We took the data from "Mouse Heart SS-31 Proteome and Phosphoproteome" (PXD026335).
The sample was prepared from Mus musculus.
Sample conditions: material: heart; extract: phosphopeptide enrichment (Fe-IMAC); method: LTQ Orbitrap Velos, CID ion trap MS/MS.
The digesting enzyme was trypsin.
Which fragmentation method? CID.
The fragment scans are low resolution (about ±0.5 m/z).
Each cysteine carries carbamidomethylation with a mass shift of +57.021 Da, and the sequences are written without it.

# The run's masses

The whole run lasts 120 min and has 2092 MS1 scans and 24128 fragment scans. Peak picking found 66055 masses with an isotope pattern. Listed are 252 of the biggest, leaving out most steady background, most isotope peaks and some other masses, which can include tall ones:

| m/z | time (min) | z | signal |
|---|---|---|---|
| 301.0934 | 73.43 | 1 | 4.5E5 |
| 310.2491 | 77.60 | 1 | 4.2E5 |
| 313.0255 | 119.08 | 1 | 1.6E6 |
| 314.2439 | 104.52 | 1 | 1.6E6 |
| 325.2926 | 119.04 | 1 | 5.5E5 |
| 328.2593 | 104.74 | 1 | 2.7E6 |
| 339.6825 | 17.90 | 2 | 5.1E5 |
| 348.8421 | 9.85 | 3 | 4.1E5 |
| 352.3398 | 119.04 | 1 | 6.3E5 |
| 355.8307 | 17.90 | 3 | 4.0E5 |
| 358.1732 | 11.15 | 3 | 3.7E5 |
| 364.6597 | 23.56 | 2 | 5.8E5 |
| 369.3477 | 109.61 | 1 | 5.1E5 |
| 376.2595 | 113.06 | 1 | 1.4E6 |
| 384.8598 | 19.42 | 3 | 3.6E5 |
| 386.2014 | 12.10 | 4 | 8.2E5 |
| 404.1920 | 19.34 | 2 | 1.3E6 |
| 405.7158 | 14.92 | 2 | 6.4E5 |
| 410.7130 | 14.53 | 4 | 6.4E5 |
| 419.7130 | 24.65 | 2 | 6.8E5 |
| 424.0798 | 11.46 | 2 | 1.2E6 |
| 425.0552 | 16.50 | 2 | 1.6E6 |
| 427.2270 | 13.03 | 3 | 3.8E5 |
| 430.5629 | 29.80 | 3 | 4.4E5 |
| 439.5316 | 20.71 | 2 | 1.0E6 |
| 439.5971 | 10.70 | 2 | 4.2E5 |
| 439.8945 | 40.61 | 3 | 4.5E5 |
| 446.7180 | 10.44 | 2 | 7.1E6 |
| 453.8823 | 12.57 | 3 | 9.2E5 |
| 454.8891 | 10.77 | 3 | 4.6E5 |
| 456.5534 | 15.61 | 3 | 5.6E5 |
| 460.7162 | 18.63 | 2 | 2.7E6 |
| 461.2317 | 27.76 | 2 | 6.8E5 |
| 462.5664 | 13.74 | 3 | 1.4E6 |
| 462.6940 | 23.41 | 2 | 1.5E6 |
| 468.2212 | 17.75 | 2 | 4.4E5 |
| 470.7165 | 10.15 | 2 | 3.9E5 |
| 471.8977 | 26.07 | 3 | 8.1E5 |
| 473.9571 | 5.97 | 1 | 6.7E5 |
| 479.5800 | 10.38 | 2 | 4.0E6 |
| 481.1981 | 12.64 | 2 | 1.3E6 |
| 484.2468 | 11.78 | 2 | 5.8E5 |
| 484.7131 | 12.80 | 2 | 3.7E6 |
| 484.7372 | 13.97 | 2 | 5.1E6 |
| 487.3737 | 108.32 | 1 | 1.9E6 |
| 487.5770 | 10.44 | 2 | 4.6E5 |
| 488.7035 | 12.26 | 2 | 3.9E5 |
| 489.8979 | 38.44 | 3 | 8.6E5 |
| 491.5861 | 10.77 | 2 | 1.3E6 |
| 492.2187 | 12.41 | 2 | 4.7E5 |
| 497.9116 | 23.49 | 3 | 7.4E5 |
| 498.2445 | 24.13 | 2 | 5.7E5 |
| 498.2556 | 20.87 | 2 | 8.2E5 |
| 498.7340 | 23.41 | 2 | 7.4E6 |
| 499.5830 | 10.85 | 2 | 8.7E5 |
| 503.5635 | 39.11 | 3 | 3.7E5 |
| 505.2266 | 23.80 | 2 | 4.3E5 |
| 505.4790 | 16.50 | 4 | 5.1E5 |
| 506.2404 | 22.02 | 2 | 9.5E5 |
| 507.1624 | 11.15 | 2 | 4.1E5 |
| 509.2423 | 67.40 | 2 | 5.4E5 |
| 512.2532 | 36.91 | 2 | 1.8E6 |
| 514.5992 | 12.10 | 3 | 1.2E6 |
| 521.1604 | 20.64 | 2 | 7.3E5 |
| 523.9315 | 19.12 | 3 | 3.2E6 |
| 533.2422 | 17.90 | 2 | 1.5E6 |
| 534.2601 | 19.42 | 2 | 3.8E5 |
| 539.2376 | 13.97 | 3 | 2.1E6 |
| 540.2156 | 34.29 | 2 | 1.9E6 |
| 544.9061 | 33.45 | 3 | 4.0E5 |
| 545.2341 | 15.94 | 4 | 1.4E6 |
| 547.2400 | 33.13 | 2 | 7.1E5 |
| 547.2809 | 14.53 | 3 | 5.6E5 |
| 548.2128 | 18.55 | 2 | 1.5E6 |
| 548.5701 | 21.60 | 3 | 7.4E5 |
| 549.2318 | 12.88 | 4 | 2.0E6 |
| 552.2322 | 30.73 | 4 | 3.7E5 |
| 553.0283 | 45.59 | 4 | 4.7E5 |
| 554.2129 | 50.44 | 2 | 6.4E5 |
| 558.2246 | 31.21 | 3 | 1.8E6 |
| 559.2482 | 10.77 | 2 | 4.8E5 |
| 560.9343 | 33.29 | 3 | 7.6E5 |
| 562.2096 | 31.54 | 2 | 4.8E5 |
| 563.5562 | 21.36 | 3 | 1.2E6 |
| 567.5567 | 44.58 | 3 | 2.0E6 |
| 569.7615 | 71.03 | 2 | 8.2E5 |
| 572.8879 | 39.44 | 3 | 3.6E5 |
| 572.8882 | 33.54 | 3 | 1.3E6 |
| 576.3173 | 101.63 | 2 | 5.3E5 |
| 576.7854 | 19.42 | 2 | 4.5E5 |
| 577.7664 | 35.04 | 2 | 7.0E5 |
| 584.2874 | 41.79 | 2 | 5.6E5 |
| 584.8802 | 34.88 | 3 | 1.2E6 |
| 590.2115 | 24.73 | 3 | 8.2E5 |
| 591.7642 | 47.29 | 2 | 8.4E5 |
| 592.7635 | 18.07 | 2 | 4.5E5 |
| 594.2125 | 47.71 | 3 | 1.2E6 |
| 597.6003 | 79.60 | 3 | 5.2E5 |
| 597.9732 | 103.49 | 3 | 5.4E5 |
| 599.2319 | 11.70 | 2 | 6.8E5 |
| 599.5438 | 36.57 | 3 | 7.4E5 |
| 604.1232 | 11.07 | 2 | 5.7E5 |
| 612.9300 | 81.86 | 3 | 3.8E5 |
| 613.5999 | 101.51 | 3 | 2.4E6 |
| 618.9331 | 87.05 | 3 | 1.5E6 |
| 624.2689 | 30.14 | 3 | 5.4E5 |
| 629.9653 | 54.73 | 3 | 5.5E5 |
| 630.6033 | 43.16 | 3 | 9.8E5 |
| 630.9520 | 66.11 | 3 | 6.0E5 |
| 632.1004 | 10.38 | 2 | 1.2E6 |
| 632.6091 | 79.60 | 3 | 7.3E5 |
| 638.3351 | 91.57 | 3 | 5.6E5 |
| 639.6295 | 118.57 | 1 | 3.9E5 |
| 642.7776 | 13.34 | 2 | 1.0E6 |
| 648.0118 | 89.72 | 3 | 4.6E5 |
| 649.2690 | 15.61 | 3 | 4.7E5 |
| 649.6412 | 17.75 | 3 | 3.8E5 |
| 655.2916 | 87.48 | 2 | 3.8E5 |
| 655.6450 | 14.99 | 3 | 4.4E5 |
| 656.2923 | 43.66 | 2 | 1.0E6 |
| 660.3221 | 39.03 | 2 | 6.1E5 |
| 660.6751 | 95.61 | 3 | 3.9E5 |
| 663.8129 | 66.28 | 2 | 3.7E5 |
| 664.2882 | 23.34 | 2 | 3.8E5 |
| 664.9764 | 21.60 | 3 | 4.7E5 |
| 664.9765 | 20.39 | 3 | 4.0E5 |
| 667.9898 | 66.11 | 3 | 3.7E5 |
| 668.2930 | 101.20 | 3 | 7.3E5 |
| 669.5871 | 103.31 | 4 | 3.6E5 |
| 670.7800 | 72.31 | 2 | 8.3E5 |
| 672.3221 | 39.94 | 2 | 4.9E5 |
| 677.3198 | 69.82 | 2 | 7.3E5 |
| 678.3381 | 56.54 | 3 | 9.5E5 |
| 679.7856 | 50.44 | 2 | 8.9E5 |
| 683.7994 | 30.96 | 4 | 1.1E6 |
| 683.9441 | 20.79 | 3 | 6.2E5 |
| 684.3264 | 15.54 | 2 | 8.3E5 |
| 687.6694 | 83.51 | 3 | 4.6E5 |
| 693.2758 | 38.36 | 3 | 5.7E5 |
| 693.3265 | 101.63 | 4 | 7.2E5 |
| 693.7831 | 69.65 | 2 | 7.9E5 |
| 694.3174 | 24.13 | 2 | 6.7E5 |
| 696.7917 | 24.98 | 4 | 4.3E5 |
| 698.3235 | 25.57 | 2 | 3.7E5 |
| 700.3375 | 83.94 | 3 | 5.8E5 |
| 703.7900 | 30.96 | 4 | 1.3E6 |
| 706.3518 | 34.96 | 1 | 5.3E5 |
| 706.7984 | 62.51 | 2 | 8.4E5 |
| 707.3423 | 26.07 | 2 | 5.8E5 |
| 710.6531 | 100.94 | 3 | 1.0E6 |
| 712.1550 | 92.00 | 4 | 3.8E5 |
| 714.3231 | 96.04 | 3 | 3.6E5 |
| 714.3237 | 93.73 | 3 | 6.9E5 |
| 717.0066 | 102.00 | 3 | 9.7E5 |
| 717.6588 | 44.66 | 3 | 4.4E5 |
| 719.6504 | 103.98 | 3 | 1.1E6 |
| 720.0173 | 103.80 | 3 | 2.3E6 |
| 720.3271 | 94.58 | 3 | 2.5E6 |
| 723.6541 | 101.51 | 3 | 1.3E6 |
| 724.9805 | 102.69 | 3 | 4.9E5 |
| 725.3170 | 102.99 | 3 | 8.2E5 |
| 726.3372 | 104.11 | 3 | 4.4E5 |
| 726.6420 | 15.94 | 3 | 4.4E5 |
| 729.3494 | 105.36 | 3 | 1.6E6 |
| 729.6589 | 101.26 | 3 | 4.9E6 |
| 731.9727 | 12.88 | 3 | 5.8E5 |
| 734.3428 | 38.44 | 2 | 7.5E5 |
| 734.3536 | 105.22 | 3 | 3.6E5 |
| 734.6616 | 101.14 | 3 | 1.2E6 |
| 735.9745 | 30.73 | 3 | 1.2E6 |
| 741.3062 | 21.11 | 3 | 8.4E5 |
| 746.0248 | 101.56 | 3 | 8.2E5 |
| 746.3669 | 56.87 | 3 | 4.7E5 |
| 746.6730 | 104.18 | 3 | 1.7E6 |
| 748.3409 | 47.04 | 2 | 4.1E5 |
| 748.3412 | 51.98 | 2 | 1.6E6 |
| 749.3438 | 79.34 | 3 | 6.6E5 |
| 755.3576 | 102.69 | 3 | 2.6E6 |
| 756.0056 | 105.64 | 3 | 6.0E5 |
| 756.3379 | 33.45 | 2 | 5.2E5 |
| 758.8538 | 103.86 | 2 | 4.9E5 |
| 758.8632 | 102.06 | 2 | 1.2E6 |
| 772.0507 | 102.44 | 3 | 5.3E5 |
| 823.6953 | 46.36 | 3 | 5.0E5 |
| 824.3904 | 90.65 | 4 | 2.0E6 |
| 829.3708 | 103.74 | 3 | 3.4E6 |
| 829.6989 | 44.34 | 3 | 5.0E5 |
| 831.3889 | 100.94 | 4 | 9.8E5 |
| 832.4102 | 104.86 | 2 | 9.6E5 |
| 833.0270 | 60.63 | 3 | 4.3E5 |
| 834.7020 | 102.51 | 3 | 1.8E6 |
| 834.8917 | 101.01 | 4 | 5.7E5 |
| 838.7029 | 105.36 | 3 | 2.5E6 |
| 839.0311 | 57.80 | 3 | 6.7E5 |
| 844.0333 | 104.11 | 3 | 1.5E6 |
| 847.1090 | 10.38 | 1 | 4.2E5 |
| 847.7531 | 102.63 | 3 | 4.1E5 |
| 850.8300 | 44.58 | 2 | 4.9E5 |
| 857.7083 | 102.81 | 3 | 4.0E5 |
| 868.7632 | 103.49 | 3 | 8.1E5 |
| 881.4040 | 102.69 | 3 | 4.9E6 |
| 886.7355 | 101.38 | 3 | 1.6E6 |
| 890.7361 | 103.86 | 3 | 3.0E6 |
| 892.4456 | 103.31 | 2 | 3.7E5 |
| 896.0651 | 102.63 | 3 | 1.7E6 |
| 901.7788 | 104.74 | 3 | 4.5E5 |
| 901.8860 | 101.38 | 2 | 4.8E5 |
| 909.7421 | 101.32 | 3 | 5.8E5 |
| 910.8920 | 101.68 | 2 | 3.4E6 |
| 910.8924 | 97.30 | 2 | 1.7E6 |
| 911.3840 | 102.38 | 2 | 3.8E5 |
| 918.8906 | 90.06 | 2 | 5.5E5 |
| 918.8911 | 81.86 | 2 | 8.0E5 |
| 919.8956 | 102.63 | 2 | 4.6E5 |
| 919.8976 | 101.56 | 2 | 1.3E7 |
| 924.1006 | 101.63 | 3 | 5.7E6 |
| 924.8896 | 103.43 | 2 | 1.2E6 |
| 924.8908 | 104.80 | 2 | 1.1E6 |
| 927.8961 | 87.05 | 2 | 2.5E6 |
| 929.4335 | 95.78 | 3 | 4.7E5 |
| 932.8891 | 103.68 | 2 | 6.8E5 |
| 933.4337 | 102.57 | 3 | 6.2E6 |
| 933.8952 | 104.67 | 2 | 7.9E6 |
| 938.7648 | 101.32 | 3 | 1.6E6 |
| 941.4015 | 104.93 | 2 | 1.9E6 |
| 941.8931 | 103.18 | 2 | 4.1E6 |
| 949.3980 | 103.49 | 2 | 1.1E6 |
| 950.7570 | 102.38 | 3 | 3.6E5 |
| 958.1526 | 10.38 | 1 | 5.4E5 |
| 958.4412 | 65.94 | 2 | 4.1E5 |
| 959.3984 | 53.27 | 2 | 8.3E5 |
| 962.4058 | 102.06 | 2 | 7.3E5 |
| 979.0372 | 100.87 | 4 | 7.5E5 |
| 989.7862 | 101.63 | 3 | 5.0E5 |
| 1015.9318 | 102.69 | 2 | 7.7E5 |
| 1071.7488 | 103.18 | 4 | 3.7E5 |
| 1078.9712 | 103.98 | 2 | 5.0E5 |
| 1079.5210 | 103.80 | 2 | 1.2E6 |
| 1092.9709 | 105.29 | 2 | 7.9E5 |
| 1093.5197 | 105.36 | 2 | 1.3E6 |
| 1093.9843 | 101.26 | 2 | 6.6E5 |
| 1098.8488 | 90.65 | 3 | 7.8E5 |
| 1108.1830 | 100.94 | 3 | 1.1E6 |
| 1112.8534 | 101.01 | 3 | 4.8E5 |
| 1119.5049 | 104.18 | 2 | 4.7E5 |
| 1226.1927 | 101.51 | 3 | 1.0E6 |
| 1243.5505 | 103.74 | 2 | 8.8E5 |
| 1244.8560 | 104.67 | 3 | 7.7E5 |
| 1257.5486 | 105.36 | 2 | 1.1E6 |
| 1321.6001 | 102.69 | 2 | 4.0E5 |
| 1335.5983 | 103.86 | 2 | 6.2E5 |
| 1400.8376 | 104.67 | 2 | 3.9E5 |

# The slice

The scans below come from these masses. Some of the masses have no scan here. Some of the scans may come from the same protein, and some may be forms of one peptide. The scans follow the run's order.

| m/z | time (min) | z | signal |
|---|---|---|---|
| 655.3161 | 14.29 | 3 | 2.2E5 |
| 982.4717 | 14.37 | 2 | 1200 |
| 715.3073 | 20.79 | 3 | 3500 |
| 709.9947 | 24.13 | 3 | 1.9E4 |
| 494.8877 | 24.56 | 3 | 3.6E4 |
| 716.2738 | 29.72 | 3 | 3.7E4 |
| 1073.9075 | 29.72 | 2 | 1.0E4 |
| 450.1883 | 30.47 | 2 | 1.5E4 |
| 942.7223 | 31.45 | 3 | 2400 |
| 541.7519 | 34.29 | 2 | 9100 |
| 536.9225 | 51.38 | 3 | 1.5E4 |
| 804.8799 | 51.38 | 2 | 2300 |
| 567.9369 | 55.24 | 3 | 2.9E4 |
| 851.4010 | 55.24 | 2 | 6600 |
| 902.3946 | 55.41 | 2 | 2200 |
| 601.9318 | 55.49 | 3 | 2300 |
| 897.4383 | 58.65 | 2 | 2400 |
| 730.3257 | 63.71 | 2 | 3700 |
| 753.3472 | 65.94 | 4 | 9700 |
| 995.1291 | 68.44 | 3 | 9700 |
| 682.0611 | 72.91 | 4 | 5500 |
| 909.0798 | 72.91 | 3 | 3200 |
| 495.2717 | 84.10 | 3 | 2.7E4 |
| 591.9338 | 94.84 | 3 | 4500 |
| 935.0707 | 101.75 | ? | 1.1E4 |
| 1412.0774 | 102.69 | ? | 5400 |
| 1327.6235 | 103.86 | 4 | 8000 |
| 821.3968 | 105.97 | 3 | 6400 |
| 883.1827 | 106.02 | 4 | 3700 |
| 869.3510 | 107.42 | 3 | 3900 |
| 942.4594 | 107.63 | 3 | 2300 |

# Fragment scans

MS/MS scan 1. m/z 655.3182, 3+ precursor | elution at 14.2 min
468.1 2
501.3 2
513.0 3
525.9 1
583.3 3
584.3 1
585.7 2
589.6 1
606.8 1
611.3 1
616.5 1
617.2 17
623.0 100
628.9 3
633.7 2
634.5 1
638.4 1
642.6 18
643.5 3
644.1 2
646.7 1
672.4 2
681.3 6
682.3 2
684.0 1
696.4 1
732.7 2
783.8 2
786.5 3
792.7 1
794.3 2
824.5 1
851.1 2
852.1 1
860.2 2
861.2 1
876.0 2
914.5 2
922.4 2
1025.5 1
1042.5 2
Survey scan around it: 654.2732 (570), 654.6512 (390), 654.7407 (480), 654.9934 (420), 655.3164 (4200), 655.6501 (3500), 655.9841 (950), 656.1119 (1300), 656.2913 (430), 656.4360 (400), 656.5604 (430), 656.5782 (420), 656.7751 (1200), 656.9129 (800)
Labelled peaks: y5 = 501.3; y8 +NGN = 786.5; y12^2 = 642.6; b6 = 681.3; b7 +I = 794.3; y10-H2O^2 = 513.0; b6-H3PO4 = 583.3; precursor-H3PO4^3 = 623.0; b6-H3PO4 M+1 = 584.3; b6 M+1 = 682.3
Putative peptide: RGS[+79.9663]QGDIKQQNGNPGTVK (high)
Protein: Isoform 3 of PDZ and LIM domain protein 5 (Pdlim5, Q8CI51-3)

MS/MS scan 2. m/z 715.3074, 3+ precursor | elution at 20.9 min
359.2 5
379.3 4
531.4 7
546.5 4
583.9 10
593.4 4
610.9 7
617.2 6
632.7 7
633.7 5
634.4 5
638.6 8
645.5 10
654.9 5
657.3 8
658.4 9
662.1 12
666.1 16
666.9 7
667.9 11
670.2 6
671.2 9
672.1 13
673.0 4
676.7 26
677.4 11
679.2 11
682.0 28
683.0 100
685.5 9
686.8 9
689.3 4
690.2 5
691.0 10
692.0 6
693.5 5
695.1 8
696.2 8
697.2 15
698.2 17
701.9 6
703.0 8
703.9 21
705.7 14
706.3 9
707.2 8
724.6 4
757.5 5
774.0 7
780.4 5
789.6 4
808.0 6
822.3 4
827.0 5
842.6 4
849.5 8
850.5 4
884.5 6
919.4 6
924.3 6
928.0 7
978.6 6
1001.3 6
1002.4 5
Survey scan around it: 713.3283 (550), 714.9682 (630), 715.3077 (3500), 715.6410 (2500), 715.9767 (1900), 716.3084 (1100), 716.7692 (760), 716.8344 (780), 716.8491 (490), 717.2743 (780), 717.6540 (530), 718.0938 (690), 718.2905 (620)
Labelled peaks: y3 +SPR = 359.2; y5 +AT = 531.4; y7 +PE = 757.5; y8 +S[+79.9663] = 924.3; y10^2 +NQ = 583.9; y14^2 = 822.3; b8 = 849.5; b9 +E = 978.6; b11^2 +NQ = 610.9; b12-H3PO4^2 = 645.5; b12-H2O^2 = 685.5; precursor-H3PO4^3 = 683.0; b8 M+1 = 850.5
Putative peptide: RAASDGQYENQS[+79.9663]PEATSPR (high)
Protein: Tensin-1 (Tns1, E9Q0S6)

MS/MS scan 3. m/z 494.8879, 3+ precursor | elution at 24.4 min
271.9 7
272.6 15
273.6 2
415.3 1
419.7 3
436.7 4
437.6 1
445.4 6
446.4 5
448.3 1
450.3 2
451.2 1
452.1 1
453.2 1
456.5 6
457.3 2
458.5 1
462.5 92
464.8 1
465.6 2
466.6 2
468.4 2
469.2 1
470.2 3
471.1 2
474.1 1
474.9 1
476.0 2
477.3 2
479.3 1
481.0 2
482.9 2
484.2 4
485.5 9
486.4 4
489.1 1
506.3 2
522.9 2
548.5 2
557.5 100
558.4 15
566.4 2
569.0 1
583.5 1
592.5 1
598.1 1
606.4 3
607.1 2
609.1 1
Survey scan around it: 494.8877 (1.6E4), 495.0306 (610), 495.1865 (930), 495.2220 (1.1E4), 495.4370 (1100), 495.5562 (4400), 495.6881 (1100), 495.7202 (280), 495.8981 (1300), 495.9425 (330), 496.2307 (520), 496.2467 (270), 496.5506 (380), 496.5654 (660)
Labelled peaks: no assignments
Putative peptide: unassigned

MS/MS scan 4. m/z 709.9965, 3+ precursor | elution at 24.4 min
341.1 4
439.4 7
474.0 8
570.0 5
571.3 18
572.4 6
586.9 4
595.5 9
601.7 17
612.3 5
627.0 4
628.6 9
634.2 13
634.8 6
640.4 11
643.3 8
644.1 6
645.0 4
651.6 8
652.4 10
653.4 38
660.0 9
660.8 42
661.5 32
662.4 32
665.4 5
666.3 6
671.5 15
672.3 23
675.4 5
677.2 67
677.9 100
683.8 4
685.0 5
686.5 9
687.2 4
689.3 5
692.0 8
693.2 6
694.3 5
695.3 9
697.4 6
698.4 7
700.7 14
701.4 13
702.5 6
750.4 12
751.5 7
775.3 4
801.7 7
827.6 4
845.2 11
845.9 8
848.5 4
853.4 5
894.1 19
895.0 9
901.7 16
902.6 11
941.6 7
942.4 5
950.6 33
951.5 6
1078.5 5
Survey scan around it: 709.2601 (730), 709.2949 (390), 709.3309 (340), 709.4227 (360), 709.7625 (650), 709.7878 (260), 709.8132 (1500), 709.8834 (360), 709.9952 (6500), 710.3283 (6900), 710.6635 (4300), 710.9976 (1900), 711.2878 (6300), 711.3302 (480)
Labelled peaks: y3 +PPK = 341.1; y11^2 = 586.9; y12^2 +E = 651.6; y18^2 = 950.6; y18^3 = 634.2; b7 = 698.4; b19^3 = 661.5; y14-H3PO4^2 = 695.3; y18-H3PO4^2 = 901.7; y17-H3PO4^2 or b17-H3PO4^2 = 845.2; y17^2 or b18-H3PO4^2 = 894.1
Putative peptide: VELGQNGEEKS[+79.9663]PSGASHPPK (medium); else VELGQNGEEKSPSGAS[+79.9663]HPPK (very low); else VELGQNGEEKSPS[+79.9663]GASHPPK (very low)
The doubt is over which residue is modified.
Protein: CapZ-interacting protein (Rcsd1, Q3UZA1)

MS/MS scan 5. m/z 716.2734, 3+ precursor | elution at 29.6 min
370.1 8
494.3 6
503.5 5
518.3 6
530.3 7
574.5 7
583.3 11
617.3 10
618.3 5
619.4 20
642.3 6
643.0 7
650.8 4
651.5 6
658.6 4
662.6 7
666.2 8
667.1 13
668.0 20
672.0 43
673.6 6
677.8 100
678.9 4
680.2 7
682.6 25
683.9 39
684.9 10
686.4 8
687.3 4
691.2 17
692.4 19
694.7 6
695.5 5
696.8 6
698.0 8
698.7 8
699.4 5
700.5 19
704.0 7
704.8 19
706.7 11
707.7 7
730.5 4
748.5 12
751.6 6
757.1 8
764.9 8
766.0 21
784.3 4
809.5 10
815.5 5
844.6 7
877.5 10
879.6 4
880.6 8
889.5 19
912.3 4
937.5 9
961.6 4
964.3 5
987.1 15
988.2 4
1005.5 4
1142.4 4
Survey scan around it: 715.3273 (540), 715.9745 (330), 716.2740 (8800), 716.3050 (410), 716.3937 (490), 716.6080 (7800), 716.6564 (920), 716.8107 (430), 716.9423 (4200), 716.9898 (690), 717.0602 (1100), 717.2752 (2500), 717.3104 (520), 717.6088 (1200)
Labelled peaks: y4 = 518.3; y5 +T = 619.4; y6 +E = 748.5; y7 +E = 877.5; y8 +Q = 1005.5; y9^2 +C = 583.3; y11^2 +PT = 682.6; y12^2 +S[+79.9663] = 766.0; y13^2 +S = 809.5; y14^2 +C = 889.5; b4 = 370.1; b5 +C = 530.3; b6 +S = 617.3; b7 +S[+79.9663] = 784.3; b10 +PTC = 1142.4; b12^2 +QE = 700.5; b13^2 +E = 764.9; b14^2 +T = 815.5; b16^2 +ED = 937.5; b17^2 +V = 987.1; y6-H2O = 730.5; b7-H3PO4 = 686.4; b12-H3PO4^2 = 651.5; precursor-H3PO4^3 = 683.9; b6 M+1 = 618.3; b7-H3PO4 M+1 = 687.3
Putative peptide: SGPQCSS[+79.9663]PTCQEETEDVR (fairly high)
Protein: Palmdelphin (Palmd, Q9JHU2)

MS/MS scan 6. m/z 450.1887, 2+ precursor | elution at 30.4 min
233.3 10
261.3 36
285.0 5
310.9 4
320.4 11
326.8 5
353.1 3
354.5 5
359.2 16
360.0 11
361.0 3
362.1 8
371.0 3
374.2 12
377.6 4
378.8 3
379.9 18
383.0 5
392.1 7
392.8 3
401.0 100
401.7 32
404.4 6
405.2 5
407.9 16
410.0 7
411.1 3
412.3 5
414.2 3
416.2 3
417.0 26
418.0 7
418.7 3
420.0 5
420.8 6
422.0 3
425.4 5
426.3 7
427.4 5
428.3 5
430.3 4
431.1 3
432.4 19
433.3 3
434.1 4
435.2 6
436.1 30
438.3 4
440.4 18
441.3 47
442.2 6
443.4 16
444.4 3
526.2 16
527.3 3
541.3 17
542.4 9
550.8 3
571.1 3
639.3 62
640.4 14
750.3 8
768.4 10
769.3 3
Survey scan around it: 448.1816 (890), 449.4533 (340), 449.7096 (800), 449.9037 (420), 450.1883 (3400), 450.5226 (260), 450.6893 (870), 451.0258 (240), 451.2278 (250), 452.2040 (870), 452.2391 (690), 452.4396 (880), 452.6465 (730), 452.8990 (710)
Labelled peaks: y3 +PSR = 359.2; y4 +S[+79.9663] = 526.2; y5 +L = 639.3; y5^2 = 320.4; y6 +E = 768.4; b2 +ME = 261.3; b3 +L = 374.2; y5-H3PO4 = 541.3; y6-H2O = 750.3; b4-H3PO4 = 443.4; precursor-H3PO4^2 = 401.0; precursor-H2O^2 = 441.3; b4-H3PO4 M+1 = 444.4; y4 M+1 = 527.3; y5 M+1 = 640.4; y6 M+1 = 769.3
Putative peptide: MELS[+79.9663]PSR (low); else MELSPS[+79.9663]R (very low)
The doubt is over which residue is modified.
Protein: Palmdelphin (Palmd, Q9JHU2)

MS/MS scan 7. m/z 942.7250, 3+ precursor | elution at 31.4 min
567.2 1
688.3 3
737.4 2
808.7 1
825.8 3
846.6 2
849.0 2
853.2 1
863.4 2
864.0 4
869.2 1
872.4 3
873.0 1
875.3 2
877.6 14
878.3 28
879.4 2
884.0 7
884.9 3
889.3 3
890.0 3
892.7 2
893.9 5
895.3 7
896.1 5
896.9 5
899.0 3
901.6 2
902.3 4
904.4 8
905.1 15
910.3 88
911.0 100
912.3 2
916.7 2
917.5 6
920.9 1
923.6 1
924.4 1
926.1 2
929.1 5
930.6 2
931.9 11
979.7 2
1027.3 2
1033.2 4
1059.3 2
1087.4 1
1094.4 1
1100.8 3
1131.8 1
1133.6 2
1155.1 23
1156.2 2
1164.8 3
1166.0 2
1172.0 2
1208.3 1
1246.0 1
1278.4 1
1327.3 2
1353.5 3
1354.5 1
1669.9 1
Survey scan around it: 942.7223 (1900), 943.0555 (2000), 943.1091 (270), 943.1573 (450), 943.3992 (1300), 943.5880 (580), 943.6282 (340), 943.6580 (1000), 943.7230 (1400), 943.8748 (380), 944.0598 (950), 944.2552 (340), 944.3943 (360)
Labelled peaks: y12^2 = 737.4; b11 = 1353.5; b7-NH3 = 904.4; b15-H3PO4^2 = 889.3; b20-H3PO4^2 = 1155.1; precursor-H3PO4^3 = 910.3; b11 M+1 = 1354.5
Putative peptide: RPEDQS[+79.9663]QDSTEM[+15.9949]DFISGMKQMNR (very low); else RPEDQS[+79.9663]QDSTEMDFISGMKQM[+15.9949]NR (very low); else RPEDQS[+79.9663]QDSTEMDFISGM[+15.9949]KQMNR (very low)
The doubt is over which residue is modified.
Protein: Major sperm fibrous sheath protein Pro-mAKAP82 (Q9Z263), if the peptide is right

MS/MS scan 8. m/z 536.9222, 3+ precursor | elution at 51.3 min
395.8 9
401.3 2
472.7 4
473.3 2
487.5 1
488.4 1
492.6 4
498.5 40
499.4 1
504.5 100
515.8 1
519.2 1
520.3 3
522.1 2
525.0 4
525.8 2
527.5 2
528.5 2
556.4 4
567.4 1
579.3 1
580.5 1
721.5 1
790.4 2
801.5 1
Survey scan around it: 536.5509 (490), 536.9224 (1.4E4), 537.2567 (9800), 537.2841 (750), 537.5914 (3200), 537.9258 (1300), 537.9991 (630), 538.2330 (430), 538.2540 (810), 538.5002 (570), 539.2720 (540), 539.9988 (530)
Labelled peaks: y6^2 = 395.8; y8^2 +PG = 472.7; y9^2 +S[+79.9663] = 556.4; b4 = 498.5; b7-H3PO4 = 721.5; b7-H2O^2 = 401.3; precursor-H3PO4^3 = 504.5; b4 M+1 = 499.4
Putative peptide: ERVIS[+79.9663]PGPNFQER (fairly high)
Protein: Palmdelphin (Palmd, Q9JHU2)

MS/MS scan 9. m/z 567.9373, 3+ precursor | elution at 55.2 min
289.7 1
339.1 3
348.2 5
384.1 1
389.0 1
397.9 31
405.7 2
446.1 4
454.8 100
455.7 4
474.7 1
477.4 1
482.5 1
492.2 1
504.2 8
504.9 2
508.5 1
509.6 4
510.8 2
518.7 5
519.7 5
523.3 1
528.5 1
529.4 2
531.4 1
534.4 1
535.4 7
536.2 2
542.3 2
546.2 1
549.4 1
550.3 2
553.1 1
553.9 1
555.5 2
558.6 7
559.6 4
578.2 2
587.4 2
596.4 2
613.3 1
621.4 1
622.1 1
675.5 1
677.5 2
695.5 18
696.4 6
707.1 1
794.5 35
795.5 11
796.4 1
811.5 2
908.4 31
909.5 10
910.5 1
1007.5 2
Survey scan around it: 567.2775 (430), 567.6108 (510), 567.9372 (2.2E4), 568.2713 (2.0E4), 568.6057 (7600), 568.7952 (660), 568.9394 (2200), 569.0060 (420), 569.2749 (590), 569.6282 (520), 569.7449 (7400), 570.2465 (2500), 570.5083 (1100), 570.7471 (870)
Labelled peaks: y7 = 811.5; y8 +P = 908.4; y8^2 = 454.8; y9^2 +V = 504.2; b8 = 695.5; b9 +V = 794.5; b9^2 = 397.9; b12^2 +PGS[+79.9663] = 558.6; b12-H3PO4^2 = 509.6; b8 M+1 = 696.4; b9 M+1 = 795.5; y8 M+1 = 909.5
Putative peptide: HLGGSGSVVPGS[+79.9663]PSLDR (fairly high)
Protein: Tensin-1 (Tns1, E9Q0S6)

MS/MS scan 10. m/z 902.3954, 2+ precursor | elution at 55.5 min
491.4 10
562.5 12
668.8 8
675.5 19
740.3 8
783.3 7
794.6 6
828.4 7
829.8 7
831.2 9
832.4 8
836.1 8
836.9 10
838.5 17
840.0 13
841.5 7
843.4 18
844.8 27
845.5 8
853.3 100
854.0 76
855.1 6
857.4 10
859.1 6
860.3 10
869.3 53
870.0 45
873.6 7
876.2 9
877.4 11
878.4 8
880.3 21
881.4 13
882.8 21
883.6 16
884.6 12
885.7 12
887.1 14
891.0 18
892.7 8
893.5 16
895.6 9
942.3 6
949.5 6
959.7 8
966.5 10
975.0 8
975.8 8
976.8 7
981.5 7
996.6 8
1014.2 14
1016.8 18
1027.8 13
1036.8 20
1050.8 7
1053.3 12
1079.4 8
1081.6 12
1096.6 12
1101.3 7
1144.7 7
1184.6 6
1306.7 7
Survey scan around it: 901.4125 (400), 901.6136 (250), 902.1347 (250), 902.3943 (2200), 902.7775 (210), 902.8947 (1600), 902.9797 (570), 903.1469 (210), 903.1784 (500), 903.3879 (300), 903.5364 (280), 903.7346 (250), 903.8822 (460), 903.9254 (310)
Labelled peaks: y4 = 491.4; y5 +A = 562.5; y6 +L = 675.5; y8 +GY = 895.6; y10 +DA = 1081.6; b8-H3PO4 = 740.3; b12-H3PO4 = 1144.7; y7 or b8 = 838.5; y9 or b10 = 966.5; precursor-H3PO4^2 = 853.3; precursor-H2O^2 = 893.5
Putative peptide: AGLEQGS[+79.9663]DAGYLAESQK (high)
Protein: Trifunctional enzyme subunit alpha, mitochondrial (Hadha, Q8BMS1)

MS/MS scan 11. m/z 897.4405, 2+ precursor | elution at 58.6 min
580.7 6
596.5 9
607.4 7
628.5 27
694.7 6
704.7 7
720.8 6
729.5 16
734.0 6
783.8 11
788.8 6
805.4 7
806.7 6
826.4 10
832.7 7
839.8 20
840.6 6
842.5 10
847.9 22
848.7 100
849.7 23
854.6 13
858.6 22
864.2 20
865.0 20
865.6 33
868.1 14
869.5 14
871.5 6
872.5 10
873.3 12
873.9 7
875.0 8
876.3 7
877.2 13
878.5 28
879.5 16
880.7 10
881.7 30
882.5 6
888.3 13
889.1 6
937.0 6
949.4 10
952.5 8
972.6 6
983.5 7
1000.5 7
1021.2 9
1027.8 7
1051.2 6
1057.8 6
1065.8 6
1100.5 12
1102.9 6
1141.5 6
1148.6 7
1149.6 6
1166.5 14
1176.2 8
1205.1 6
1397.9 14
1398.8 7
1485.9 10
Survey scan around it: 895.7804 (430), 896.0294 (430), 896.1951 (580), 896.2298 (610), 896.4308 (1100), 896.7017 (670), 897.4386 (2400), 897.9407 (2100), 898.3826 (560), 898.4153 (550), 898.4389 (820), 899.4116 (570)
Labelled peaks: y6 = 628.5; y7 +T = 729.5; y8 +L = 842.5; y13 = 1397.9; b8 = 952.5; b10 +LT = 1166.5; y14-H3PO4^2 = 734.0; b6-H3PO4 = 596.5; b7-H2O = 805.4; b8-H3PO4 = 854.6; b10-H2O = 1148.6; precursor-H3PO4^2 = 848.7; y13 M+1 = 1398.8
Putative peptide: TKS[+79.9663]PAEEELTPSAVVR (medium); else T[+79.9663]KSPAEEELTPSAVVR (very low)
The doubt is over which residue is modified.
Protein: Pleckstrin homology domain-containing family A member 6 (Plekha6, Q7TQG1)

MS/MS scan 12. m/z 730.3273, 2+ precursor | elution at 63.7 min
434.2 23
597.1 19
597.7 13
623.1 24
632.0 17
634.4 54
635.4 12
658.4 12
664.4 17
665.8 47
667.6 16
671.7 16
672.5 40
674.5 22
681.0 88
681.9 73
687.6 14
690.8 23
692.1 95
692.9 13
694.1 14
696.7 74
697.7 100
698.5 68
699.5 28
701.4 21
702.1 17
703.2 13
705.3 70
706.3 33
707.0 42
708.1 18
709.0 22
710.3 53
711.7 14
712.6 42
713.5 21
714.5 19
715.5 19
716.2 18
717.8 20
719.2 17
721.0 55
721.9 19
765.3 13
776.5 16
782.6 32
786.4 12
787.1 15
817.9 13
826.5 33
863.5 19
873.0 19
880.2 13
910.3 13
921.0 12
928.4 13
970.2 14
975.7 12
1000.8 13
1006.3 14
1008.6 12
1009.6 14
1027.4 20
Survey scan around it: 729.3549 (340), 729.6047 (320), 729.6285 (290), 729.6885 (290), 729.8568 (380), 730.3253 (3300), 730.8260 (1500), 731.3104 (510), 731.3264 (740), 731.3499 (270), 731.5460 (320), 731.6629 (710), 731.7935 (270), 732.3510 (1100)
Labelled peaks: y6 = 692.1; precursor-H3PO4^2 = 681.0
Putative peptide: S[+79.9663]DDTVVAIPYGSR (very low); else SDDT[+79.9663]VVAIPYGSR (very low)
The doubt is over which residue is modified.
Protein: ADAMTS-like protein 1 (Adamtsl1, Q8BLI0), if the peptide is right

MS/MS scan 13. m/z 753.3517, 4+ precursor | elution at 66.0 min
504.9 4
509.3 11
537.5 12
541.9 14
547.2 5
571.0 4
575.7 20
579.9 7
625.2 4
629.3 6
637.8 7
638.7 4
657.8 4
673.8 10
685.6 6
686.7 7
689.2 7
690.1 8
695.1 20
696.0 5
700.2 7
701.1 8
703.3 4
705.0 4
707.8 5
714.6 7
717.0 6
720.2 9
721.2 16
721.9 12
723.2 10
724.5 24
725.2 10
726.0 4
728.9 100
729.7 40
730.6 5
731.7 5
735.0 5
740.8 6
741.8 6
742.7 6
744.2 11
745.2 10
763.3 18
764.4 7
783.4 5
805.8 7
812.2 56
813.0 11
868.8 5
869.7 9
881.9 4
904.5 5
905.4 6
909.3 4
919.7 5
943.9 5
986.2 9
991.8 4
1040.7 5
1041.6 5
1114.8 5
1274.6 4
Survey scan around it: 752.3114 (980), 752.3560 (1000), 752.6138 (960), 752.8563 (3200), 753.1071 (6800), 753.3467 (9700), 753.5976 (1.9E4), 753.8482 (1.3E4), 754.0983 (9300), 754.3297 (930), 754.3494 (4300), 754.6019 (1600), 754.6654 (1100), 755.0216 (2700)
Labelled peaks: y10^2 = 690.1; y12^2 +PF = 812.2; y12^3 = 541.9; y14^2 +AN = 904.5; y15^2 +Y = 986.2; y17^3 +PV = 723.2; b11 = 1274.6; b12^2 +N = 695.1; b19-H3PO4^2 = 1114.8; y11^2 or y12-H3PO4^2 = 763.3; precursor-H3PO4^4 = 728.9
Putative peptide: SPTEYHEPVYANPFCRPVT[+79.9663]PQRER (fairly high)
Protein: Palmdelphin (Palmd, Q9JHU2)

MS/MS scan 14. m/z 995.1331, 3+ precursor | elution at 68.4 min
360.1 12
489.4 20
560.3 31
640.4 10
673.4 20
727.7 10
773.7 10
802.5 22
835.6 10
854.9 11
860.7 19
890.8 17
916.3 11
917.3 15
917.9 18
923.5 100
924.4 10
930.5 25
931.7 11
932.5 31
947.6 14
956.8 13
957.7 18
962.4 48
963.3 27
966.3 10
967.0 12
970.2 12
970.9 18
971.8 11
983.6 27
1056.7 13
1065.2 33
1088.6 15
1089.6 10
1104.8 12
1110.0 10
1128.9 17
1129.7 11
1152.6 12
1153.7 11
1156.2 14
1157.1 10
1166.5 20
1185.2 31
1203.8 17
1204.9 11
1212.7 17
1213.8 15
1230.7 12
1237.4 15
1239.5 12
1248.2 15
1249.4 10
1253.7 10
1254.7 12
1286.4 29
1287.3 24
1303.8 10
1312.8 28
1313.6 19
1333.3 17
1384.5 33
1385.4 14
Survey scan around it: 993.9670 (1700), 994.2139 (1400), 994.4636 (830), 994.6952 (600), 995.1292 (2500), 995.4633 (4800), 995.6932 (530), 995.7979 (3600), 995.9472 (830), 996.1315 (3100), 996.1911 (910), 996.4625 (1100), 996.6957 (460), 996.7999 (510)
Labelled peaks: y3 +GQR = 360.1; y4 +E = 489.4; y5 +A = 560.3; y6 +L = 673.4; y7 +E = 802.5; y8 +Q = 930.5; y10 +SA = 1088.6; y19^2 = 1065.2; y23^2 = 1286.4; y25^3 +PV = 923.5; b11 = 1152.6; b12 +T = 1253.7; b21^2 = 1156.2; b22^2 +L = 1212.7; b23^2 +A = 1248.2; b24^2 +E = 1312.8; y17^2 or y26^3 = 966.3; y12 or y25^2 = 1384.5; precursor-H3PO4^3 = 962.4; y8 M+1 = 931.7; y10 M+1 = 1089.6
Putative peptide: SEPVSVQKPTVTSVCS[+79.9663]ESAQELAEGQR (low); else SEPVSVQKPTVTS[+79.9663]VCSESAQELAEGQR (low); else SEPVSVQKPTVTSVCSES[+79.9663]AQELAEGQR (very low)
The doubt is over which residue is modified.
Protein: Isoform 3 of PDZ and LIM domain protein 5 (Pdlim5, Q8CI51-3) (or a close relative)

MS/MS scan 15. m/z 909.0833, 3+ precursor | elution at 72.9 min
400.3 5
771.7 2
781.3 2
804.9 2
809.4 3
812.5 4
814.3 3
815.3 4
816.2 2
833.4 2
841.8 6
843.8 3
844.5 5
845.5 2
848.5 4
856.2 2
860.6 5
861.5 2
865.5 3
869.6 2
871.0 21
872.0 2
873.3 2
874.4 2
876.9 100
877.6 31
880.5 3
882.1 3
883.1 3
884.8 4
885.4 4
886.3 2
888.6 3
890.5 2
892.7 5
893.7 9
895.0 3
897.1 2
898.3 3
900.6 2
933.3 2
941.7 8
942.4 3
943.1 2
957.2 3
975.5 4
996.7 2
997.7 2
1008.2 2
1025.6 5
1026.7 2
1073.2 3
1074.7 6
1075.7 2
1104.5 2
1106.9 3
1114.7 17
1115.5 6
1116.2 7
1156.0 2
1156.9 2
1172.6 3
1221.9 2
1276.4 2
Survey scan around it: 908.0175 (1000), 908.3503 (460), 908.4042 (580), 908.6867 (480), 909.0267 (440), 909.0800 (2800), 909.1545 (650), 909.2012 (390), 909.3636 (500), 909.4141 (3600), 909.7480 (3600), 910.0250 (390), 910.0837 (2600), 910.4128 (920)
Labelled peaks: y3 +PQR = 400.3; y17^2 = 1074.7; b7 = 844.5; b15^2 = 897.1; b18^2 +RPV = 1073.2; y16-H3PO4^2 = 957.2; b19-H3PO4^2 = 1114.7; precursor-H3PO4^3 = 876.9; b7 M+1 = 845.5
Putative peptide: SPTEYHEPVYANPFCRPVT[+79.9663]PQR (high)
Protein: Palmdelphin (Palmd, Q9JHU2)

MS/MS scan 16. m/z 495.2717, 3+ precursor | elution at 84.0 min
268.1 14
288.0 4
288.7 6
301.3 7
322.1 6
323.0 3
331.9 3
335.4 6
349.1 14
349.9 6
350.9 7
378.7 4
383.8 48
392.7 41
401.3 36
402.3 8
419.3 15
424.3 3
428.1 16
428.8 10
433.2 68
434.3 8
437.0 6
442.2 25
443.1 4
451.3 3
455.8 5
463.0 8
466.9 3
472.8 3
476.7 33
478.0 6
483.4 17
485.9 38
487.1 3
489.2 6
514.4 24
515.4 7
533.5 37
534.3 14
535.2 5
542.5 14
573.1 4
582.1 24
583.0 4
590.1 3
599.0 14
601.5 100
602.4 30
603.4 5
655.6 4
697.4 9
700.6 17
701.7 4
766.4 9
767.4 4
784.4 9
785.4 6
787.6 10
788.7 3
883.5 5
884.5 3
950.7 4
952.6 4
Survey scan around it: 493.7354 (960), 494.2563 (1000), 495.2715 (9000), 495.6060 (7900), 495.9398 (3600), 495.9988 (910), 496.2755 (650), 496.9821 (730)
Labelled peaks: y3 +ILR = 401.3; y4 +I = 514.4; y5 +S = 601.5; b8 = 883.5; b8^2 = 442.2; b9^2 +S = 485.9; b10^2 +I = 542.5; b11^2 +I = 599.0; b9-H2O^2 = 476.7; b10-H2O^2 = 533.5; precursor-H3PO4^3 = 463.0; y3 M+1 = 402.3; y4 M+1 = 515.4; y5 M+1 = 602.4; b8 M+1 = 884.5
Putative peptide: STKARTS[+79.9663]ASIILR (low); else S[+79.9663]TKARTSASIILR (very low); else STKART[+79.9663]SASIILR (very low); else ST[+79.9663]KARTSASIILR (very low)
The doubt is over which residue is modified.
Protein: T-complex polypeptide 1 (Tcp-1, Q9QZ33)

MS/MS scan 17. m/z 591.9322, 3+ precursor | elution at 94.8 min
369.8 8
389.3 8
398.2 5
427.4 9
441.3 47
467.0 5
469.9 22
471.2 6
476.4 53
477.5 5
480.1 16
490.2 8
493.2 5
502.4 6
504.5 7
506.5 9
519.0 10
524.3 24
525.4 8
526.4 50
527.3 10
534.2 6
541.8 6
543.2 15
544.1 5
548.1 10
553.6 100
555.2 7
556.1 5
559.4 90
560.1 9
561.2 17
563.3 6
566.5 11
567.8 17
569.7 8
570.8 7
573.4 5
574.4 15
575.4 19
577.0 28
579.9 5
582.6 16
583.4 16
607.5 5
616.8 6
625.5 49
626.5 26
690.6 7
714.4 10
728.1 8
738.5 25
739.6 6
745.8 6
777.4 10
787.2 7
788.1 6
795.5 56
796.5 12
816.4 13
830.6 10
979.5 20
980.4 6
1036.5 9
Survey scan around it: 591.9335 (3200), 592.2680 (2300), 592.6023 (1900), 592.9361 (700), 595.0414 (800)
Labelled peaks: y4 = 524.3; y5 +T = 625.5; y6 +L = 738.5; y6^2 = 369.8; y7 +G = 795.5; y7^2 = 398.2; y8^2 +Y = 480.1; y11^2 +WT[+79.9663]E = 728.1; b5 = 816.4; b6 +Y = 979.5; b6^2 = 490.2; b7 +G = 1036.5; b7^2 = 519.0; b8^2 +L = 575.4; y5-H2O = 607.5; y7-H2O^2 = 389.3; b6-H3PO4^2 = 441.3; b7-H3PO4^2 = 469.9; b8-H3PO4^2 = 526.4; b8-H2O^2 = 566.5; b9-H3PO4^2 = 577.0; precursor-H3PO4^3 = 559.4; y4 M+1 = 525.4; y5 M+1 = 626.5; y6 M+1 = 739.6; y7 M+1 = 796.5; b6 M+1 = 980.4
Putative peptide: YRWT[+79.9663]EYGLTFTEK (fairly high); else Y[+79.9663]RWTEYGLTFTEK (very low)
The doubt is over which residue is modified.
Protein: Non-selective voltage-gated ion channel VDAC1 (Vdac1, Q60932)

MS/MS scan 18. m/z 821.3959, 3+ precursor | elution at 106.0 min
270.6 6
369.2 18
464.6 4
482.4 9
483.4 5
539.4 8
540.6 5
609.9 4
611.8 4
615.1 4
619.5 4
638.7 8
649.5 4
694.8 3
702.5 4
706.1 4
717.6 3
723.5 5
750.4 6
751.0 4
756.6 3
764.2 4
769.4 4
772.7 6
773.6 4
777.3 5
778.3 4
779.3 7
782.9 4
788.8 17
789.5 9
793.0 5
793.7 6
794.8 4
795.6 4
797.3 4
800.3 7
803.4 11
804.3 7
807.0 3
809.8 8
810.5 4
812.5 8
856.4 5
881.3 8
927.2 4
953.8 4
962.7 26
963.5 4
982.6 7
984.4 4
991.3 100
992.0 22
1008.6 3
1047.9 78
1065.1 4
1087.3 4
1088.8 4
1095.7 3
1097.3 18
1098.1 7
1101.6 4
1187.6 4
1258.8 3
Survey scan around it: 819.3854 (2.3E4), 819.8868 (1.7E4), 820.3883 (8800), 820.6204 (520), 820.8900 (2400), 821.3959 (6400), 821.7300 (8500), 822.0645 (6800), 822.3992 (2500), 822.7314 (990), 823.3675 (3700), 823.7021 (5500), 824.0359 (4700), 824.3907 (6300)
Labelled peaks: y7 = 856.4; y8 +Q = 984.4; y15^2 = 881.3; y16^2 +Y = 962.7; y18^2 +LG = 1047.9; y19^2 +V = 1097.3; b4 = 369.2; b5 +L = 482.4; b6 +G = 539.4; b7 +Y = 702.5; b12 = 1258.8; a8 = 803.4; y17^2 or b18-H2O^2 = 991.3
Putative peptide: [+27.9949]-GALVLGYEGWLAGYQMNFETSK (fairly high)
Protein: Non-selective voltage-gated ion channel VDAC1 (Vdac1, Q60932)

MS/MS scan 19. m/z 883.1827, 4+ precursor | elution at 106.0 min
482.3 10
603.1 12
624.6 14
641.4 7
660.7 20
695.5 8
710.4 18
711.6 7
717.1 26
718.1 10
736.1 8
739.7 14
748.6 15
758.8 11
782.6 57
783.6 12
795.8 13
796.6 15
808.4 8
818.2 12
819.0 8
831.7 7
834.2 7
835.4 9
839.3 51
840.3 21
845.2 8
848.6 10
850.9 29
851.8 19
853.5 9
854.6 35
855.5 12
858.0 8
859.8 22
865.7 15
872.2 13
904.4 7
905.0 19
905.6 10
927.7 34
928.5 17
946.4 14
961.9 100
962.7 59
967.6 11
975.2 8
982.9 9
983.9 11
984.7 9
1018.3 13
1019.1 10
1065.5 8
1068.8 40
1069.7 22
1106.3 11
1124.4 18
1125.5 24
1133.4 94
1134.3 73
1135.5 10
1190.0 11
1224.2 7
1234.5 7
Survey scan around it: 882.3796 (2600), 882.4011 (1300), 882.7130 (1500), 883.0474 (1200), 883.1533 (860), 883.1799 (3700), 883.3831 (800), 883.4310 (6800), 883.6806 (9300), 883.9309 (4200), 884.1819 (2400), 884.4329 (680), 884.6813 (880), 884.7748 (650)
Labelled peaks: y9 = 865.7; y12^2 +LEP = 603.1; y14^2 +LD = 717.1; y15^2 +M = 782.6; y17^2 +ML = 904.4; y18^2 +N = 961.9; y18^3 = 641.4; y19^2 +L = 1018.3; y20^2 +T = 1068.8; y21^2 +E = 1133.4; y22^2 +I = 1190.0; b6 = 695.5; b7 +I = 808.4; b9 +EQ = 1065.5; b16^2 = 927.7; b17^2 +L = 983.9; b19^2 +ML = 1106.3; y23-H2O^2 = 1224.2; b7-H3PO4 = 710.4; b9-H3PO4 = 967.6; b17-H2O^2 = 975.2; y16^2 or b8-H3PO4 = 839.3; b7-H3PO4 M+1 = 711.6
Putative peptide: AAS[+79.9663]QQEIEQSIETLNMLMLDLEPASAAAPLHK (fairly high); else AASQQEIEQS[+79.9663]IETLNMLMLDLEPASAAAPLHK (very low)
The doubt is over which residue is modified.
Protein: Tensin-1 (Tns1, E9Q0S6)

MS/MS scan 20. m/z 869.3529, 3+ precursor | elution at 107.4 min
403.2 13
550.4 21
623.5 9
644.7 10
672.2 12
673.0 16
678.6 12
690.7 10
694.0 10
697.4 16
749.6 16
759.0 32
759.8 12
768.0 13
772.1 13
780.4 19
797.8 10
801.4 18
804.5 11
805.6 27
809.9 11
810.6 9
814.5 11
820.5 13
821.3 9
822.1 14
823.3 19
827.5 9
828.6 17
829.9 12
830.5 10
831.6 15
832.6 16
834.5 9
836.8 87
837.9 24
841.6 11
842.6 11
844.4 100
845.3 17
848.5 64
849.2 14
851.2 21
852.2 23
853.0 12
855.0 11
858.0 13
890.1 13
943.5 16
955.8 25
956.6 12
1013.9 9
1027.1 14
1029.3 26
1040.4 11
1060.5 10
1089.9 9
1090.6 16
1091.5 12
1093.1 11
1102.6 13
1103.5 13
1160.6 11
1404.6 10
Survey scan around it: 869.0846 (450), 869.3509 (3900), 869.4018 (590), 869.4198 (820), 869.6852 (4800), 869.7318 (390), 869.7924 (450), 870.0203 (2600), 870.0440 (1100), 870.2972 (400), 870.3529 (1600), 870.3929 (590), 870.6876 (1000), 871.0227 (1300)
Labelled peaks: y5 = 403.2; y6 +F = 550.4; y7 +F = 697.4; y9 +DM = 943.5; y10 +F = 1090.6; b11 = 1060.5; b13^2 +PM = 644.7; b15^2 +DI = 759.0; b16^2 +F = 832.6; b17^2 +D = 890.1; b20^2 +MFF = 1102.6; precursor-H3PO4^3 = 836.8; y10 M+1 = 1091.5
Putative peptide: EGGSGS[+79.9663]PSFSSPMDIFDMFFGGGGR (low); else EGGSGSPS[+79.9663]FSSPMDIFDMFFGGGGR (very low); else EGGSGSPSFSS[+79.9663]PMDIFDMFFGGGGR (very low); else EGGS[+79.9663]GSPSFSSPMDIFDMFFGGGGR (very low)
The doubt is over which residue is modified.
Protein: DnaJ homolog subfamily A member 4 (Dnaja4, Q9JMC3), if the peptide is right

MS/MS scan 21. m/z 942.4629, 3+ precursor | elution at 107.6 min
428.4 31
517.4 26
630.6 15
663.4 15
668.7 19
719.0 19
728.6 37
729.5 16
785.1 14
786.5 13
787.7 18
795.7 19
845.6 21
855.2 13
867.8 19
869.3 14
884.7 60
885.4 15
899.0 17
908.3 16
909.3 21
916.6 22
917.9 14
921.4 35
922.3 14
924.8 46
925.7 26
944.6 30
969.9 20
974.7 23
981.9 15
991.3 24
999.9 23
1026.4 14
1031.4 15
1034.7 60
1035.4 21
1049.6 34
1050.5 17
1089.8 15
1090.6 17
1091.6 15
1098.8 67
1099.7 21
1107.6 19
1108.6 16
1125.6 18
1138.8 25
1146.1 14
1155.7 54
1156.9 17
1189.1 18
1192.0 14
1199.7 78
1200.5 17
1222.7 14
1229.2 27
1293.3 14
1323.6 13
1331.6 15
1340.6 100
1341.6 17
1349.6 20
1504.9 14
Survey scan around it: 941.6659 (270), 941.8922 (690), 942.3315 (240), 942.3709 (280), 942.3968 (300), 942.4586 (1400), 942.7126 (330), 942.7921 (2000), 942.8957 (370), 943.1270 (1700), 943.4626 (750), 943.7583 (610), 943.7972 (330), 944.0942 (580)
Labelled peaks: y4 = 428.4; y7 +NDA = 728.6; y9 +GV = 884.7; y16^2 = 795.7; y18^2 +DE = 917.9; y20^2 +SF = 1034.7; y21^2 +Q = 1098.8; y24^2 +EFL = 1293.3; b4 = 517.4; b5 +L = 630.6; b7 +QS = 845.6; b9 +FD = 1107.6; b19^2 = 1049.6; b22^2 +NDA = 1199.7; b25^2 +PAL = 1340.6; b8-H2O = 974.7; y19^2 or b18-H2O^2 = 991.3; y10 or b18^2 = 999.9; b9-H2O or y21-H2O^2 = 1089.8; y7 M+1 = 729.5; b9 M+1 = 1108.6
Putative peptide: [+27.9949]-IVEFLQSFDEITAM[+15.9949]TGDGVNDAPALK (fairly high)
Protein: Sarcoplasmic/endoplasmic reticulum calcium ATPase 2 (Atp2a2, O55143)

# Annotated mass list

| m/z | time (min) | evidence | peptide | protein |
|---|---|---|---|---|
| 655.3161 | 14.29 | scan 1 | RGS[+79.9663]QGDIKQQNGNPGTVK | Pdlim5 |
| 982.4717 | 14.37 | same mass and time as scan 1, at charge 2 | RGS[+79.9663]QGDIKQQNGNPGTVK | Pdlim5 |
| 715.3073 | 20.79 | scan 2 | RAASDGQYENQS[+79.9663]PEATSPR | Tns1 |
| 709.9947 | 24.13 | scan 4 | VELGQNGEEKS[+79.9663]PSGASHPPK (site uncertain) | Rcsd1 |
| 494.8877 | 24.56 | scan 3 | not assigned | - |
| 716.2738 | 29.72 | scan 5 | SGPQCSS[+79.9663]PTCQEETEDVR | Palmd |
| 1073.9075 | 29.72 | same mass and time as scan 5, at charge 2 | SGPQCSS[+79.9663]PTCQEETEDVR | Palmd |
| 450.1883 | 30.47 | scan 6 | MELS[+79.9663]PSR (site uncertain) | Palmd |
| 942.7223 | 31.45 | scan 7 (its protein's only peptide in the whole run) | RPEDQS[+79.9663]QDSTEM[+15.9949]DFISGMKQMNR (only a guess) | Major sperm fibrous sheath protein Pro-mAKAP82 (Q9Z263), if the peptide is right (rests on one peptide) |
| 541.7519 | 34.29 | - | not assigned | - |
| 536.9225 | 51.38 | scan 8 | ERVIS[+79.9663]PGPNFQER | Palmd |
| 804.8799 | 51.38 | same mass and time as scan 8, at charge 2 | ERVIS[+79.9663]PGPNFQER | Palmd |
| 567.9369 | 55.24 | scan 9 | HLGGSGSVVPGS[+79.9663]PSLDR | Tns1 |
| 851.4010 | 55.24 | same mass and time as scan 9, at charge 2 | HLGGSGSVVPGS[+79.9663]PSLDR | Tns1 |
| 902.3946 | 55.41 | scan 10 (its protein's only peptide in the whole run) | AGLEQGS[+79.9663]DAGYLAESQK | Hadha (rests on one peptide) |
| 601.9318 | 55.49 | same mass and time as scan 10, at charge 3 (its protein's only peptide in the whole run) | AGLEQGS[+79.9663]DAGYLAESQK | Hadha (rests on one peptide) |
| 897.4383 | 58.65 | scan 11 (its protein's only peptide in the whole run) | TKS[+79.9663]PAEEELTPSAVVR (site uncertain) | Plekha6 (rests on one peptide) |
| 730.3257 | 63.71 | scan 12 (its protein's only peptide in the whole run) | S[+79.9663]DDTVVAIPYGSR (only a guess) | Adamtsl1, if the peptide is right (rests on one peptide) |
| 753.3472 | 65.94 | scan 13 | SPTEYHEPVYANPFCRPVT[+79.9663]PQRER | Palmd |
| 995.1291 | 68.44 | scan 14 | SEPVSVQKPTVTSVCS[+79.9663]ESAQELAEGQR (site uncertain) | Pdlim5 (or a close relative) |
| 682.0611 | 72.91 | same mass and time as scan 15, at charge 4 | SPTEYHEPVYANPFCRPVT[+79.9663]PQR | Palmd |
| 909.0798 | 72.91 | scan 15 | SPTEYHEPVYANPFCRPVT[+79.9663]PQR | Palmd |
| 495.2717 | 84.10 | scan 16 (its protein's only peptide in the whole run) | STKARTS[+79.9663]ASIILR (site uncertain) | Tcp-1 (rests on one peptide) |
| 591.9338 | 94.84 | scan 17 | YRWT[+79.9663]EYGLTFTEK (site uncertain) | Vdac1 |
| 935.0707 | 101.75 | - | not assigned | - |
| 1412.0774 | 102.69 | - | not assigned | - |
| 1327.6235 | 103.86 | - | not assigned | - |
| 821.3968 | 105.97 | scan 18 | [+27.9949]-GALVLGYEGWLAGYQMNFETSK | Vdac1 |
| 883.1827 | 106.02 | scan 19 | AAS[+79.9663]QQEIEQSIETLNMLMLDLEPASAAAPLHK (site uncertain) | Tns1 |
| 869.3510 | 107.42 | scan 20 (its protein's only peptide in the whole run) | EGGSGS[+79.9663]PSFSSPMDIFDMFFGGGGR (uncertain) | Dnaja4, if the peptide is right (rests on one peptide) |
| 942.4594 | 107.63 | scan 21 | [+27.9949]-IVEFLQSFDEITAM[+15.9949]TGDGVNDAPALK | Atp2a2 |

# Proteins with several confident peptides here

- Scans 1 and 14: 2 peptides of Isoform 3 of PDZ and LIM domain protein 5 (Pdlim5, Q8CI51-3). These scans cover residues 90-134 of its 239 residues. 1 of the peptides could also come from a close relative.
- Scans 2, 9 and 19: 3 peptides of Tensin-1 (Tns1, E9Q0S6). These scans cover residues 865-896, 1051-1069 and 1457-1473 of its 1888 residues.
- Scans 5, 6, 8, 13 and 15: 5 peptides of Palmdelphin (Palmd, Q9JHU2). These scans cover residues 252-286, 367-373 and 379-396 of its 551 residues.
- Scans 17 and 18: 2 peptides of Non-selective voltage-gated ion channel VDAC1 (Vdac1, Q60932). These scans cover residues 75-87 and 153-174 of its 296 residues.